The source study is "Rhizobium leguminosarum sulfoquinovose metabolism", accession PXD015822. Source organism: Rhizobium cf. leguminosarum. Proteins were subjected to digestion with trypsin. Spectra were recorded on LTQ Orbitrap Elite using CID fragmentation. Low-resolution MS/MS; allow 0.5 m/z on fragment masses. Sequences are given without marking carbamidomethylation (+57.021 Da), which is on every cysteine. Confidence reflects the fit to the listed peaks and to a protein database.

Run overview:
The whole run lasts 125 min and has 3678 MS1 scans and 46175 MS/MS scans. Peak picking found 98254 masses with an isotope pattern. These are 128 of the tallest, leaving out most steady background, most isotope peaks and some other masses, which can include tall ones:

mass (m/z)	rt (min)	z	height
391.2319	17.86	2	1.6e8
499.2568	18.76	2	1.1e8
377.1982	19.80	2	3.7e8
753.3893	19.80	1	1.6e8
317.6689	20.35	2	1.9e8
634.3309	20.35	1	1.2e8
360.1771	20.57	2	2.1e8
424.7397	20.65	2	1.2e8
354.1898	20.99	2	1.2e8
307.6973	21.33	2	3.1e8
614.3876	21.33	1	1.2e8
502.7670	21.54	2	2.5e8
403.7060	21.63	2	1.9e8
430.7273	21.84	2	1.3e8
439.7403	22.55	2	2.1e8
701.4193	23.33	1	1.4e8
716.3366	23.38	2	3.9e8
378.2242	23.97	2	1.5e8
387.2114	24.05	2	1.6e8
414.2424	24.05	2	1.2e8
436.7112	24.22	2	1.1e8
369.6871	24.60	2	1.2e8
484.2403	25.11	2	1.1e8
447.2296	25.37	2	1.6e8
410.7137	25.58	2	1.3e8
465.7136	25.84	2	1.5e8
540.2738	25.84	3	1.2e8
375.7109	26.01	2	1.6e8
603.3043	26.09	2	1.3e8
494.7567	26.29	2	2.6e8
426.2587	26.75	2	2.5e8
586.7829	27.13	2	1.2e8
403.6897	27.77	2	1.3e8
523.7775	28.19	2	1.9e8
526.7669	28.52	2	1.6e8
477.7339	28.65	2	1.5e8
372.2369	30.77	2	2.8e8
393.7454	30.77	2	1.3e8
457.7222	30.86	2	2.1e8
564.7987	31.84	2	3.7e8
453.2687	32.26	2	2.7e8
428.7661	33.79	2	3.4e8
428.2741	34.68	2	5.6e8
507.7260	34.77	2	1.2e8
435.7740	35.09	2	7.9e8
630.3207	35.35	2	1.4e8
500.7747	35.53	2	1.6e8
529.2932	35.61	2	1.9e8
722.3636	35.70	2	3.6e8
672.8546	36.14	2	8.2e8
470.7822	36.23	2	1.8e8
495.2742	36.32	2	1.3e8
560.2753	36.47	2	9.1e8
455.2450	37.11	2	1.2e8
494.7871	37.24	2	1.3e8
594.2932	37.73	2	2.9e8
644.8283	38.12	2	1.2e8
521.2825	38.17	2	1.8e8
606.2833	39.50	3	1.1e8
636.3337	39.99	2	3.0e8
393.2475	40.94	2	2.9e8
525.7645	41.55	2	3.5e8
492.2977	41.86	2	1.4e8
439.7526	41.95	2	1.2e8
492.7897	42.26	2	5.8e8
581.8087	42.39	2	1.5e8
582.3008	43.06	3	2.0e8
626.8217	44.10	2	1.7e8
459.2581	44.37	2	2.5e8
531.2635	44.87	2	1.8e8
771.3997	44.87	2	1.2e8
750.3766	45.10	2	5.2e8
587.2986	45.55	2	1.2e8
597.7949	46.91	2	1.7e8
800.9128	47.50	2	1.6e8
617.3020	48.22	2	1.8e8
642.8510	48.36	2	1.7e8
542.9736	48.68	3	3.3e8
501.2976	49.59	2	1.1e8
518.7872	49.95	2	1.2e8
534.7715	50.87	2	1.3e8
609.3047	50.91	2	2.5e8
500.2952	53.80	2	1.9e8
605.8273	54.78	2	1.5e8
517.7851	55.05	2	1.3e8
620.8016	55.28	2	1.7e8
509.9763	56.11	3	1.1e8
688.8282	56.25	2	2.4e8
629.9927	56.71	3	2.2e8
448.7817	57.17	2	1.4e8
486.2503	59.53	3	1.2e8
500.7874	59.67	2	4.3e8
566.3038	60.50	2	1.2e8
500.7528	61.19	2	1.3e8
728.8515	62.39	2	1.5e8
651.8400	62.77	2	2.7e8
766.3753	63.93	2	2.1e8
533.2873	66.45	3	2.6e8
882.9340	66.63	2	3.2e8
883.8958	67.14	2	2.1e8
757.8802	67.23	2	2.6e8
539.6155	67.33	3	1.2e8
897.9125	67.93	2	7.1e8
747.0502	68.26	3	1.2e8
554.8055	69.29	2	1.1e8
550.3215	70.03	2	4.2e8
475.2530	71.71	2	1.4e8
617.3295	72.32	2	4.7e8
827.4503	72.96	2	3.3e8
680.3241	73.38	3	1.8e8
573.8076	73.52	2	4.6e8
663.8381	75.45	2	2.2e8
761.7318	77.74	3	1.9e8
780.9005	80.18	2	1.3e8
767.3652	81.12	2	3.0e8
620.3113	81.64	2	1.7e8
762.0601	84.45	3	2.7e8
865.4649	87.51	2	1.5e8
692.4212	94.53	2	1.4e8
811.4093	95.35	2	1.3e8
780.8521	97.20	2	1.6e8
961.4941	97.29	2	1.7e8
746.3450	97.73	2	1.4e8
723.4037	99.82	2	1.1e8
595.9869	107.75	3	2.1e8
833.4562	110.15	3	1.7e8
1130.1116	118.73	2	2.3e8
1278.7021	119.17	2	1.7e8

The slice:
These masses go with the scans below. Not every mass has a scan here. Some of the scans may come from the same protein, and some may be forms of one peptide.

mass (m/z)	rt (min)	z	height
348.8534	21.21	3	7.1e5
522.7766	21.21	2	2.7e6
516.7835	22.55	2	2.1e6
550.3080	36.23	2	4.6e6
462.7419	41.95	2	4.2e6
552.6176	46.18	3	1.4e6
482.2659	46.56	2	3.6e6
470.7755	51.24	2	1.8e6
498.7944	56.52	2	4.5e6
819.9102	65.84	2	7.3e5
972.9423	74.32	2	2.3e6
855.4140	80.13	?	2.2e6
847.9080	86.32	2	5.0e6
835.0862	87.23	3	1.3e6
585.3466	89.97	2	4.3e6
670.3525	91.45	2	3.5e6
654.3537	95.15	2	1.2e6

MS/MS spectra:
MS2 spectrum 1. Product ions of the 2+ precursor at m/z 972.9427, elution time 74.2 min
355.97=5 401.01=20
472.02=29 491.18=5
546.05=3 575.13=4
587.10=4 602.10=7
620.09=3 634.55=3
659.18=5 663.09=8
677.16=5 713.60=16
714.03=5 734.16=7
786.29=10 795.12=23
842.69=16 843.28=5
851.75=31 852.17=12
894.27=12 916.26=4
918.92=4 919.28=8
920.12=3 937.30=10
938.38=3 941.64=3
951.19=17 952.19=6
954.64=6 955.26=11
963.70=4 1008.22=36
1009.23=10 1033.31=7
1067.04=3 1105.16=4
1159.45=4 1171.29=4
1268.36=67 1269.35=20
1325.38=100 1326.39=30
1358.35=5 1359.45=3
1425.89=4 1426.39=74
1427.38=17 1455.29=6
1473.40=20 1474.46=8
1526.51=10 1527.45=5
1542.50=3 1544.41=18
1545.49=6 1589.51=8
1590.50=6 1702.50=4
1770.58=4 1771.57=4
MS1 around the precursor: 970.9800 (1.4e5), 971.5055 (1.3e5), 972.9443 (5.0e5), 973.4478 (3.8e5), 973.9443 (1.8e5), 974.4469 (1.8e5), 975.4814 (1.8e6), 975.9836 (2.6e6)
ID: IELYTGPYGGCFDAPER [99%]
Labelled peaks: 401.01 (y3+); 472.02 (y4+); 587.10 (y5+); 734.16 (y6+); 894.27 (y7+); 951.19 (y8+); 1008.22 (y9+); 1171.29 (y10+); 1268.36 (y11+); 634.55 (y11++); 1325.38 (y12+); 663.09 (y12++); 1426.39 (y13+); 713.60 (y13++); 1589.51 (y14+); 795.12 (y14++); 1702.50 (y15+); 851.75 (y15++); 916.26 (y16++); 355.97 (b3+); 620.09 (b5+); 677.16 (b6+); 937.30 (b8+); 1358.35 (b12+); 1473.40 (b13+); 1544.41 (b14+); 1770.58 (b16+); 786.29 (y14-H2O++); 842.69 (y15-H2O++); 602.10 (b5-H2O+); 659.18 (b6-H2O+); 919.28 (b8-H2O+); 1033.31 (b10-H2O+); 1455.29 (b13-H2O+); 1526.51 (b14-H2O+); 491.18 (a4+); 963.70 (precursor-H2O++); 920.12 (b8-H2O+ M+1); 938.38 (b8+ M+1); 952.19 (y8+ M+1); 1009.23 (y9+ M+1); 1269.35 (y11+ M+1); 1326.39 (y12+ M+1); 1359.45 (b12+ M+1); 1427.38 (y13+ M+1); 1474.46 (b13+ M+1); 1527.45 (b14-H2O+ M+1); 1545.49 (b14+ M+1); 1590.50 (y14+ M+1); 1771.57 (b16+ M+1)

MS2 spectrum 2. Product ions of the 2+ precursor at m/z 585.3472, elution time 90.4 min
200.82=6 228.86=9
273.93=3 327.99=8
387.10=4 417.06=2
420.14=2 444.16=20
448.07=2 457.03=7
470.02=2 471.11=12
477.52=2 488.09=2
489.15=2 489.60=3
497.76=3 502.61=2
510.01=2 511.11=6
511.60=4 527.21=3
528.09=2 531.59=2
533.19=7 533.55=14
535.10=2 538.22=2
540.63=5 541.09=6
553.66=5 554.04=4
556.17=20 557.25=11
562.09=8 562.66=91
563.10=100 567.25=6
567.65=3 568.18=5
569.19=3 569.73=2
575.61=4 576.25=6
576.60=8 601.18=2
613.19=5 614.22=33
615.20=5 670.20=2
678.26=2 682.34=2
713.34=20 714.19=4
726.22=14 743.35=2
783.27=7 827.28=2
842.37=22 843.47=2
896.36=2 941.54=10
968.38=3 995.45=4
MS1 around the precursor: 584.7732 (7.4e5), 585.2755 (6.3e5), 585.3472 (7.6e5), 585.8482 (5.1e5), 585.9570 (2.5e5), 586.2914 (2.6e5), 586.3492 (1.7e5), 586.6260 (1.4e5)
ID: DLVEVGIGLVR [99%]
Labelled peaks: 273.93 (y2+); 387.10 (y3+); 444.16 (y4+); 557.25 (y5+); 614.22 (y6+); 713.34 (y7+); 842.37 (y8+); 941.54 (y9+); 471.11 (y9++); 228.86 (b2+); 327.99 (b3+); 457.03 (b4+); 556.17 (b5+); 613.19 (b6+); 726.22 (b7+); 783.27 (b8+); 896.36 (b9+); 995.45 (b10+); 538.22 (b5-H2O+); 576.25 (precursor-H2O++); 615.20 (y6+ M+1); 714.19 (y7+ M+1); 843.47 (y8+ M+1)

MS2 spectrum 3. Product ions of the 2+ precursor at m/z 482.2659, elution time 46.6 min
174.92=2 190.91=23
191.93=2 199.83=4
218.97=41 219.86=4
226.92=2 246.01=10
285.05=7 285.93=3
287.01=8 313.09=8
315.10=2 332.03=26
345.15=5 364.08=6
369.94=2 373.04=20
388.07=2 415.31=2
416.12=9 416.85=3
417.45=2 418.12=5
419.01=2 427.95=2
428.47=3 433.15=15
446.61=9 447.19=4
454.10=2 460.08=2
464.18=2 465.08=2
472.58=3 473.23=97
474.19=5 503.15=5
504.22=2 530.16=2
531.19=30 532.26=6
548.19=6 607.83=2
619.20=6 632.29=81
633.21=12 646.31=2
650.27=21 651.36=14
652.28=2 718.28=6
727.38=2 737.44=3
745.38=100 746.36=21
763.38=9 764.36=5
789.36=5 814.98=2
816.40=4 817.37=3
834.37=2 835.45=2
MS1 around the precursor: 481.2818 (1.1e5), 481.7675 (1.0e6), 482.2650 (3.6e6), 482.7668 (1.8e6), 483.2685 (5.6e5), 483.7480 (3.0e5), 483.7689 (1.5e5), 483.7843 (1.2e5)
ID: AFLTDAVAR [99%]
Labelled peaks: 246.01 (y2+); 345.15 (y3+); 416.12 (y4+); 531.19 (y5+); 632.29 (y6+); 745.38 (y7+); 373.04 (y7++); 446.61 (y8++); 218.97 (b2+); 332.03 (b3+); 433.15 (b4+); 548.19 (b5+); 619.20 (b6+); 718.28 (b7+); 789.36 (b8+); 727.38 (y7-H2O+); 530.16 (b5-H2O+); 190.91 (a2+); 473.23 (precursor-H2O++); 532.26 (y5+ M+1); 633.21 (y6+ M+1); 746.36 (y7+ M+1)

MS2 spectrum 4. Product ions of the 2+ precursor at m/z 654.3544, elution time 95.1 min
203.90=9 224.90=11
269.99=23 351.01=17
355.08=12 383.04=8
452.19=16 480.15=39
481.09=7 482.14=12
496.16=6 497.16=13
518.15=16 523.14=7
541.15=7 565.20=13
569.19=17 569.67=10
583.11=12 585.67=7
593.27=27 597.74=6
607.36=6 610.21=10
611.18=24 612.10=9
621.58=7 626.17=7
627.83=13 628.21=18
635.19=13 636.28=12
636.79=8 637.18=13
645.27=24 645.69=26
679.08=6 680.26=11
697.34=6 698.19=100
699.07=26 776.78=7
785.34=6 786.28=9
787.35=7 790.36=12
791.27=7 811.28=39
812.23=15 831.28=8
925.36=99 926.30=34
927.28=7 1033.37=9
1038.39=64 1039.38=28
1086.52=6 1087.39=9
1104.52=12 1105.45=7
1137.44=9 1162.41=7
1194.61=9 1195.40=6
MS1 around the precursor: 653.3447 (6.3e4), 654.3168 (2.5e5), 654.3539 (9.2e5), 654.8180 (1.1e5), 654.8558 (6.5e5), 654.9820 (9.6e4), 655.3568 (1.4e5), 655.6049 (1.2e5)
ID: IGVLNLSEMFGK [99%]
Labelled peaks: 203.90 (y2+); 351.01 (y3+); 482.14 (y4+); 611.18 (y5+); 698.19 (y6+); 811.28 (y7+); 925.36 (y8+); 1038.39 (y9+); 1137.44 (y10+); 569.19 (y10++); 1194.61 (y11+); 597.74 (y11++); 269.99 (b3+); 383.04 (b4+); 497.16 (b5+); 610.21 (b6+); 697.34 (b7+); 1104.52 (b10+); 480.15 (b5-NH3+); 593.27 (b6-NH3+); 680.26 (b7-NH3+); 1086.52 (b10-H2O+); 1087.39 (b10-NH3+); 355.08 (a4+); 645.27 (precursor-H2O++); 481.09 (b5-NH3+ M+1); 612.10 (y5+ M+1); 699.07 (y6+ M+1); 812.23 (y7+ M+1); 926.30 (y8+ M+1); 1039.38 (y9+ M+1); 1105.45 (b10+ M+1)

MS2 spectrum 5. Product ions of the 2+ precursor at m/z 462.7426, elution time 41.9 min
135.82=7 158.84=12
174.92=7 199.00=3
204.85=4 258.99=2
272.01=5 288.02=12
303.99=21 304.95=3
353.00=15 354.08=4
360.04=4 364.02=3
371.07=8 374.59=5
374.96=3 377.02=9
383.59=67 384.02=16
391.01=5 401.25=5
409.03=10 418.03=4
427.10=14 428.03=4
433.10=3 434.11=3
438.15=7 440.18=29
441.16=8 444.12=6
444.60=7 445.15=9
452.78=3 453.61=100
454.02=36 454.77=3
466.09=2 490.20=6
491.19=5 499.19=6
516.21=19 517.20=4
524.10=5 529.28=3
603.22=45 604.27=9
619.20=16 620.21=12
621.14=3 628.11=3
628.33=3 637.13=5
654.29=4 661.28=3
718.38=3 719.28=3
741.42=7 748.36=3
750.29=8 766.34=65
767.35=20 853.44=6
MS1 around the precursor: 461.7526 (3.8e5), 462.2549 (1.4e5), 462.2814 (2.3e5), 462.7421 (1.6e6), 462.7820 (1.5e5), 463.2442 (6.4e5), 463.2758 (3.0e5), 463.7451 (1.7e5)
ID: ASYSDLIR [99%]
Labelled peaks: 174.92 (y1+); 288.02 (y2+); 401.25 (y3+); 516.21 (y4+); 603.22 (y5+); 766.34 (y6+); 383.59 (y6++); 427.10 (y7++); 158.84 (b2+); 409.03 (b4+); 524.10 (b5+); 637.13 (b6+); 750.29 (b7+); 499.19 (y4-NH3+); 748.36 (y6-H2O+); 303.99 (b3-H2O+); 391.01 (b4-H2O+); 619.20 (b6-H2O+); 453.61 (precursor-H2O++); 517.20 (y4+ M+1); 604.27 (y5+ M+1); 767.35 (y6+ M+1)

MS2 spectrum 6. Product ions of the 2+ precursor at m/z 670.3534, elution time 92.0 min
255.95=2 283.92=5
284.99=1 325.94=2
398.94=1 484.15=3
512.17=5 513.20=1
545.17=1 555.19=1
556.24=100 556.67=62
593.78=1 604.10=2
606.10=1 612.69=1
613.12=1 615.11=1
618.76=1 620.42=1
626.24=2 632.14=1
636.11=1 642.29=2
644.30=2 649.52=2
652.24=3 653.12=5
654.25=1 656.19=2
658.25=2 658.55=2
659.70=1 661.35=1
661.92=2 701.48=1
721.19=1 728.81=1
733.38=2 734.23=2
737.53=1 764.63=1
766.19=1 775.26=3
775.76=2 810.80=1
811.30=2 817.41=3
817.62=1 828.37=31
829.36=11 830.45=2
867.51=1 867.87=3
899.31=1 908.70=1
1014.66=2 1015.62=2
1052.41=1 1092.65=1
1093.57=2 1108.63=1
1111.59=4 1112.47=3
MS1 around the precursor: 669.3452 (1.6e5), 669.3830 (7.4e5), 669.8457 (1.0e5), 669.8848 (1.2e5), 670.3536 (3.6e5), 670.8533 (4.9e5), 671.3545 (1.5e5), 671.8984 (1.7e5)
ID: DLPWPSVEALGR [90%]
Labelled peaks: 828.37 (y8+); 1111.59 (y10+); 556.24 (y10++); 512.17 (b4+); 811.30 (y8-NH3+); 484.15 (a4+); 513.20 (b4+ M+1); 829.36 (y8+ M+1); 1112.47 (y10+ M+1)

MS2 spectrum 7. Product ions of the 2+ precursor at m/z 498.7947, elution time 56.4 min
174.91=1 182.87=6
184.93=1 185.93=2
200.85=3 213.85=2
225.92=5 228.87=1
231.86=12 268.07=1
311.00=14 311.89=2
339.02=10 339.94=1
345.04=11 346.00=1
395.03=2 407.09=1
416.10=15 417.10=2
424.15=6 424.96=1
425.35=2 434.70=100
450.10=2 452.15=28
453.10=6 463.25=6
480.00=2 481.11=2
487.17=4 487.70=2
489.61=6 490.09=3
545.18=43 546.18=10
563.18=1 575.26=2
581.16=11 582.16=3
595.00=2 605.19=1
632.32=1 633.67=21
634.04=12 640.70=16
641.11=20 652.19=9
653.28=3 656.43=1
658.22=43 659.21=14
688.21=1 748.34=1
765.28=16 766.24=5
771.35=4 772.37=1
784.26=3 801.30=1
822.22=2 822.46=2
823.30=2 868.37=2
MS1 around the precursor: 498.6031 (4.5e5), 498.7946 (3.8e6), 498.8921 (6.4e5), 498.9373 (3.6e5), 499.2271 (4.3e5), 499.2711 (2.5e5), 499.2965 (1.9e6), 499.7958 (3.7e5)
ID: AGPILEALGR [99%]
Labelled peaks: 231.86 (y2+); 345.04 (y3+); 416.10 (y4+); 545.18 (y5+); 658.22 (y6+); 771.35 (y7+); 868.37 (y8+); 434.70 (y8++); 463.25 (y9++); 225.92 (b3+); 339.02 (b4+); 452.15 (b5+); 581.16 (b6+); 652.19 (b7+); 765.28 (b8+); 822.46 (b9+); 641.11 (y6-NH3+); 311.00 (a4+); 424.15 (a5+); 489.61 (precursor-H2O++); 417.10 (y4+ M+1); 453.10 (b5+ M+1); 546.18 (y5+ M+1); 582.16 (b6+ M+1); 653.28 (b7+ M+1); 659.21 (y6+ M+1); 766.24 (b8+ M+1); 772.37 (y7+ M+1)

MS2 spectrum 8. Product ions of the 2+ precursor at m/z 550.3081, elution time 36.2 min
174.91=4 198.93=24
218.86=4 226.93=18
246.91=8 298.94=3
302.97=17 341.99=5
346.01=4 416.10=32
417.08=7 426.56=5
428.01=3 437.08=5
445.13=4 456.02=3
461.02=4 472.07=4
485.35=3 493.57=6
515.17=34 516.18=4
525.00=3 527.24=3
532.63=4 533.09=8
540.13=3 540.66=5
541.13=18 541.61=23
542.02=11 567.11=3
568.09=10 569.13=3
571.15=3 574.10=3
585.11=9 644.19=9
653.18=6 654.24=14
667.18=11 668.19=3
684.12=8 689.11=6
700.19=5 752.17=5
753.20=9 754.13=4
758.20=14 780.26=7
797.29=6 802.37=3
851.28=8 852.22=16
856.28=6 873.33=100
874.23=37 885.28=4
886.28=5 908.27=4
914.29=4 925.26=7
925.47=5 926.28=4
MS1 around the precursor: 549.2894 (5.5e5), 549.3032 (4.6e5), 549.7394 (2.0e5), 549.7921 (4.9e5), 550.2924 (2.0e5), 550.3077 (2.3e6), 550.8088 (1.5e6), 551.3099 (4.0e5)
ID: LIDNEVIQR [99%]
Labelled peaks: 174.91 (y1+); 302.97 (y2+); 416.10 (y3+); 515.17 (y4+); 644.19 (y5+); 758.20 (y6+); 873.33 (y7+); 437.08 (y7++); 493.57 (y8++); 226.93 (b2+); 341.99 (b3+); 456.02 (b4+); 585.11 (b5+); 684.12 (b6+); 797.29 (b7+); 925.26 (b8+); 856.28 (y7-NH3+); 567.11 (b5-H2O+); 568.09 (b5-NH3+); 667.18 (b6-NH3+); 780.26 (b7-NH3+); 908.27 (b8-NH3+); 198.93 (a2+); 541.13 (precursor-H2O++); 417.08 (y3+ M+1); 516.18 (y4+ M+1); 569.13 (b5-NH3+ M+1); 668.19 (b6-NH3+ M+1); 874.23 (y7+ M+1)

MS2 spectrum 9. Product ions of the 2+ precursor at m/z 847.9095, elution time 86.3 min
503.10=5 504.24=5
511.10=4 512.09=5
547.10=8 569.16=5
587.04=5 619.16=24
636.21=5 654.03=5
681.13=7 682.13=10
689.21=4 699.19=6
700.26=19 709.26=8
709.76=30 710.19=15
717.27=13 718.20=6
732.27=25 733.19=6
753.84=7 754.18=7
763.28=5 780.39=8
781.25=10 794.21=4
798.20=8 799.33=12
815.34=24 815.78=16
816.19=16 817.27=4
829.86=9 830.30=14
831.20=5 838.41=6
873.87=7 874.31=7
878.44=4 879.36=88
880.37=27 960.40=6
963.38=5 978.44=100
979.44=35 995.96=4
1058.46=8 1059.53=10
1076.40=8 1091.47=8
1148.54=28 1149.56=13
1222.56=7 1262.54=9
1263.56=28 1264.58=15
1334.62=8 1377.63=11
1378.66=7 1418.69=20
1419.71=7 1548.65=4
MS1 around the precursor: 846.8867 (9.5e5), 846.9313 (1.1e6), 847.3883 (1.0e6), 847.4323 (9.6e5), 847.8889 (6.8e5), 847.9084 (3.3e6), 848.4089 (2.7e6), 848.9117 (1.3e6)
ID: STENDGIVFLDEIDK [99%]
Labelled peaks: 504.24 (y4+); 619.16 (y5+); 732.27 (y6+); 879.36 (y7+); 978.44 (y8+); 1091.47 (y9+); 1148.54 (y10+); 1263.56 (y11+); 1377.63 (y12+); 753.84 (y13++); 547.10 (b5+); 717.27 (b7+); 963.38 (b9+); 1076.40 (b10+); 1548.65 (b14+); 960.40 (y8-H2O+); 587.04 (b6-NH3+); 699.19 (b7-H2O+); 700.26 (b7-NH3+); 798.20 (b8-H2O+); 799.33 (b8-NH3+); 1058.46 (b10-H2O+); 718.20 (b7+ M+1); 733.19 (y6+ M+1); 880.37 (y7+ M+1); 979.44 (y8+ M+1); 1149.56 (y10+ M+1); 1264.58 (y11+ M+1); 1378.66 (y12+ M+1)

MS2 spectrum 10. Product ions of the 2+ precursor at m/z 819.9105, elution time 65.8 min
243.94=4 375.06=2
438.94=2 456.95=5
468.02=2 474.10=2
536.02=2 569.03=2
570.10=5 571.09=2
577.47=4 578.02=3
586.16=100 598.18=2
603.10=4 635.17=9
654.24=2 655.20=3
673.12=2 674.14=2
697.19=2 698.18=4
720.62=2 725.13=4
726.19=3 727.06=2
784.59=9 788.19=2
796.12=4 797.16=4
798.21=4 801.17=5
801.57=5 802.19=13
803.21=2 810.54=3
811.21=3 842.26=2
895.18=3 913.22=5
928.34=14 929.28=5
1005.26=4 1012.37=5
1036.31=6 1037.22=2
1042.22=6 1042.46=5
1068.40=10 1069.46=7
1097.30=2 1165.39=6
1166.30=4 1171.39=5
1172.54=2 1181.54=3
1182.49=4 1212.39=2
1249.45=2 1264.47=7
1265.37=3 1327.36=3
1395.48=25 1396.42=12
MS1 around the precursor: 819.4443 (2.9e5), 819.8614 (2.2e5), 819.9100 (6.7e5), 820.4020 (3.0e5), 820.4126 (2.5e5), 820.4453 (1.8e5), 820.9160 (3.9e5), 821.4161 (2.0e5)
ID: (-17.03)-QQLDPSLRDEVMPK [90%]
Labelled peaks: 243.94 (y2+); 375.06 (y3+); 474.10 (y4+); 603.10 (y5+); 1171.39 (y10+); 468.02 (b4+); 1036.31 (b9+); 1165.39 (b10+); 1264.47 (b11+); 1395.48 (b12+); 635.17 (b6-NH3+); 586.16 (y10++ or y5-NH3+); 1037.22 (b9+ M+1); 1166.30 (b10+ M+1); 1172.54 (y10+ M+1); 1265.37 (b11+ M+1); 1396.42 (b12+ M+1)

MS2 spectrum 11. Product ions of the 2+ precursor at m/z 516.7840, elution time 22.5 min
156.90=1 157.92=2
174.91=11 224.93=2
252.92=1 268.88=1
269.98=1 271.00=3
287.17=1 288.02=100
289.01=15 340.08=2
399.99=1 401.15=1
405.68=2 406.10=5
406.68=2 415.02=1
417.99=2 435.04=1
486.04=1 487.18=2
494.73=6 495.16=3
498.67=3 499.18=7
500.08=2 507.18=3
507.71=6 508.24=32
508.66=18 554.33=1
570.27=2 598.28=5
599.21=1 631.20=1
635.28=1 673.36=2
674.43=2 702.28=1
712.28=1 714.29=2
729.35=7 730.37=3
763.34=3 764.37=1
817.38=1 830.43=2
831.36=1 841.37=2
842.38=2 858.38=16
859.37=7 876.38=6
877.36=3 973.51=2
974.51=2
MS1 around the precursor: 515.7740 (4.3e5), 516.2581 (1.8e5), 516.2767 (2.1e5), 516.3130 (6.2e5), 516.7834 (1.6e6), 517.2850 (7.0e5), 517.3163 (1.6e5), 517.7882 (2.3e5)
ID: RLQTVMER [99%]
Labelled peaks: 174.91 (y1+); 763.34 (y6+); 876.38 (y7+); 499.18 (b4+); 598.28 (b5+); 729.35 (b6+); 858.38 (b7+); 841.37 (b7-NH3+); 507.71 (precursor-H2O++); 508.66 (precursor-NH3++); 500.08 (b4+ M+1); 599.21 (b5+ M+1); 730.37 (b6+ M+1); 764.37 (y6+ M+1); 877.36 (y7+ M+1)

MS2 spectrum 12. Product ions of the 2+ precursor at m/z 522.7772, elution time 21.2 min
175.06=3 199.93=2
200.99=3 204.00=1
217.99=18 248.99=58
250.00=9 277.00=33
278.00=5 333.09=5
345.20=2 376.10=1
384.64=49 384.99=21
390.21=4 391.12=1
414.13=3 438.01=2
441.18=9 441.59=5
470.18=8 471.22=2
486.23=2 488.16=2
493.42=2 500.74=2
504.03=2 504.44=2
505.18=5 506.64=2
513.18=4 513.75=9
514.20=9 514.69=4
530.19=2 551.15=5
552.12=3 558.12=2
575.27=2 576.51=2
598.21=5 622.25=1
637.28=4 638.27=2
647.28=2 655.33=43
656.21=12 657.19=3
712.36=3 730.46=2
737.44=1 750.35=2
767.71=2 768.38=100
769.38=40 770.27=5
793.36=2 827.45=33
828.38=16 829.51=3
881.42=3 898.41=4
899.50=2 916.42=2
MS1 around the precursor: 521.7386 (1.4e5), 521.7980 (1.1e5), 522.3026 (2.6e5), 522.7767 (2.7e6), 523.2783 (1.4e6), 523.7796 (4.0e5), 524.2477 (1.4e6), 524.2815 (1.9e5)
ID: YIIGQHDAK [99%]
Labelled peaks: 217.99 (y2+); 333.09 (y3+); 470.18 (y4+); 598.21 (y5+); 655.33 (y6+); 768.38 (y7+); 384.64 (y7++); 441.18 (y8++); 277.00 (b2+); 390.21 (b3+); 575.27 (b5+); 712.36 (b6+); 827.45 (b7+); 898.41 (b8+); 200.99 (y2-NH3+); 637.28 (y6-H2O+); 750.35 (y7-H2O+); 248.99 (a2+); 513.75 (precursor-H2O++); 391.12 (b3+ M+1); 471.22 (y4+ M+1); 656.21 (y6+ M+1); 769.38 (y7+ M+1); 828.38 (b7+ M+1); 899.50 (b8+ M+1)

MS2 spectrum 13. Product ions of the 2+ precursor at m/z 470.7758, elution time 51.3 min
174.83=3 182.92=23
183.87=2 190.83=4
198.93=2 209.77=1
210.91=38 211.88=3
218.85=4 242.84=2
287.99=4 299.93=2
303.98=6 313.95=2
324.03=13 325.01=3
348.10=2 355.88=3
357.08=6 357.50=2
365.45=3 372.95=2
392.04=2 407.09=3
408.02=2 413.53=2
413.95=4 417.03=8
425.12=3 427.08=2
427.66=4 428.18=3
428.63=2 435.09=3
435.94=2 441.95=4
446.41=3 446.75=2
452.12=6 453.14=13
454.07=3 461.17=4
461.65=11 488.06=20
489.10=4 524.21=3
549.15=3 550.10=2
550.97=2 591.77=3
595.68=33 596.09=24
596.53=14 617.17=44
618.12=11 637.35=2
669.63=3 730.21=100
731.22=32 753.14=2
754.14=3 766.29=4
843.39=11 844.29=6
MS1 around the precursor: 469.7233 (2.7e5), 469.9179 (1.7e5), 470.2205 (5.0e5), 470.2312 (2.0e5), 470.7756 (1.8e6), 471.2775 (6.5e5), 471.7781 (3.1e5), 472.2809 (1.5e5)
ID: PLLEAIER [80%]; or PLIEALER [5%]; or PILEALER [5%]
Labelled peaks for the first candidate: 303.98 (y2+); 417.03 (y3+); 488.06 (y4+); 617.17 (y5+); 730.21 (y6+); 843.39 (y7+); 210.91 (b2+); 324.03 (b3+); 453.14 (b4+); 524.21 (b5+); 766.29 (b7+); 435.09 (b4-H2O+); 182.92 (a2+); 425.12 (a4+); 461.65 (precursor-H2O++); 454.07 (b4+ M+1); 489.10 (y4+ M+1); 618.12 (y5+ M+1); 731.22 (y6+ M+1); 844.29 (y7+ M+1)

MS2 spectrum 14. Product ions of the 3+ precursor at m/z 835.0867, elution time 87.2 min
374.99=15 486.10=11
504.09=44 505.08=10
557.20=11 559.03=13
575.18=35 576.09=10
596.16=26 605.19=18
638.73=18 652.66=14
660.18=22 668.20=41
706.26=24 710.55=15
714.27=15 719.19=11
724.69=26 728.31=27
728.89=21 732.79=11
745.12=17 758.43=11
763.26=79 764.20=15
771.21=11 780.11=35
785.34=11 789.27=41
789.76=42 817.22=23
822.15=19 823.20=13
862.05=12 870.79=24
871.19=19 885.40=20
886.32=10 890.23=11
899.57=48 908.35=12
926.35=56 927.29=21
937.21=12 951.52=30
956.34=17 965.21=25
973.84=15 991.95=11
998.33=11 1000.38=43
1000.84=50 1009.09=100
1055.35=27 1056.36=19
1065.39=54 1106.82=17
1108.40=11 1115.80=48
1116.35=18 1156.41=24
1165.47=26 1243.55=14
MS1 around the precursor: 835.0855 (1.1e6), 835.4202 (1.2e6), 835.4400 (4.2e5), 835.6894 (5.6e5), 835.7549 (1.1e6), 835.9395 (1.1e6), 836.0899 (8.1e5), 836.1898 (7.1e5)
ID: LAEVSIGHGLTADALEYGMAETVR [90%]
Labelled peaks: 374.99 (y3+); 504.09 (y4+); 575.18 (y5+); 706.26 (y6+); 763.26 (y7+); 926.35 (y8+); 1055.35 (y9+); 668.20 (b14++); 789.76 (b16++); 870.79 (b17++); 899.57 (b18++); 965.21 (b19++); 1000.84 (b20++); 1065.39 (b21++); 1115.80 (b22++); 1165.47 (b23++); 557.20 (y5-H2O+); 862.05 (b17-H2O++); 908.35 (y8-H2O+ or y17-H2O++); 505.08 (y4+ M+1); 576.09 (y5+ M+1); 764.20 (y7+ M+1); 927.29 (y8+ M+1); 1056.36 (y9+ M+1)

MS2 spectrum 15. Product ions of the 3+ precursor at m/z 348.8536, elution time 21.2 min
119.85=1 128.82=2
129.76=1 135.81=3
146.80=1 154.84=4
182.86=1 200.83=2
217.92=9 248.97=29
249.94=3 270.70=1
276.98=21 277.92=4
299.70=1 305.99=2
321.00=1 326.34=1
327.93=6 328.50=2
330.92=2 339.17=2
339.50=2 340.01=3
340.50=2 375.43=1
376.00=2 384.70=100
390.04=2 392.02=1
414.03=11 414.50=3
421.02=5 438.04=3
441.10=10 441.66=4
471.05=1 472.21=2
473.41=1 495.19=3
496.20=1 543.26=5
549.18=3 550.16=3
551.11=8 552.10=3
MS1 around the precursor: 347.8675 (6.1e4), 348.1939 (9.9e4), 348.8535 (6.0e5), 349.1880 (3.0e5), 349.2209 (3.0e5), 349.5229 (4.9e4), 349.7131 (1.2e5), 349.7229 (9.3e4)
The same neutral mass as scan 12, at another charge and at about the same time. Shared peaks include that scan's b2+, y2+ and y7++.
ID: YIIGQHDAK [99%]
Labelled peaks: 217.92 (y2+); 384.70 (y7++); 276.98 (b2+); 414.03 (b7++); 248.97 (a2+); 441.10 (y8++ or b8-H2O++)

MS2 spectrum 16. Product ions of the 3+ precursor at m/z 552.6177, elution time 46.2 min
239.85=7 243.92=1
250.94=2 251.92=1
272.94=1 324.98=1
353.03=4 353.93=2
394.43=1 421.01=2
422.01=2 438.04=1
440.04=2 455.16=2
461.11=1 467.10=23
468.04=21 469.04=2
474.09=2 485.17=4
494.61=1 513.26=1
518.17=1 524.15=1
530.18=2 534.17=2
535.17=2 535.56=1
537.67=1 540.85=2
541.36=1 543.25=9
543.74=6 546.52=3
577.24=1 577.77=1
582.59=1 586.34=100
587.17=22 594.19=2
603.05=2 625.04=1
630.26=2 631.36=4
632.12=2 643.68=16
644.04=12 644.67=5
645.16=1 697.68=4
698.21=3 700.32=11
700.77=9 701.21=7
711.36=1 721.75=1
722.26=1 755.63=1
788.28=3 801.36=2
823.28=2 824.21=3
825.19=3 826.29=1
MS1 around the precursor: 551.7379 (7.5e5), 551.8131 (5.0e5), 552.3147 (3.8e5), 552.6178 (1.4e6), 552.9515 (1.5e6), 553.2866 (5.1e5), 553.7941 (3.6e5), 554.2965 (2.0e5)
ID: QQLDPSLRDEVMPK [99%]
Labelled peaks: 586.34 (y10++); 643.68 (y11++); 700.77 (y12++); 485.17 (b4+)

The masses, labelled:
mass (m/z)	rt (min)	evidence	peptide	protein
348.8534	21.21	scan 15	YIIGQHDAK	hslU
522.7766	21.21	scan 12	YIIGQHDAK	hslU
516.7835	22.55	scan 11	RLQTVMER	hslU
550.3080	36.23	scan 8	LIDNEVIQR	hslU
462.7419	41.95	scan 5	ASYSDLIR	a variant or close relative of hslU
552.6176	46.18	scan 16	QQLDPSLRDEVMPK	hslU
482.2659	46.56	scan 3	AFLTDAVAR	pdxJ
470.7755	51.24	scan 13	PLLEAIER (I or L uncertain)	a variant or close relative of pdxJ
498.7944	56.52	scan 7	AGPILEALGR	pdxJ
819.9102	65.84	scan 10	(-17.03)-QQLDPSLRDEVMPK	hslU
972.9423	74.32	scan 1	IELYTGPYGGCFDAPER	pdxJ
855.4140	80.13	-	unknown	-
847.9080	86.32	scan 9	STENDGIVFLDEIDK	hslU
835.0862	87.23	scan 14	LAEVSIGHGLTADALEYGMAETVR	pdxJ
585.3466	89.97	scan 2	DLVEVGIGLVR	hslU
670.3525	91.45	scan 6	DLPWPSVEALGR	pdxJ
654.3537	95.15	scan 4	IGVLNLSEMFGK	hslU

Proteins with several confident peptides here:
- Scans 1, 3, 6, 7, 13 and 14: 6 peptides of Pyridoxine 5'-phosphate synthase (pdxJ, A0A2K9Z588, Rhizobium leguminosarum) or of its close relatives.
- Scans 2, 4, 5, 8, 9, 10, 11, 12, 15 and 16: 8 peptides of ATP-dependent protease ATPase subunit HslU (hslU, B5ZV99, Rhizobium leguminosarum) or of its close relatives.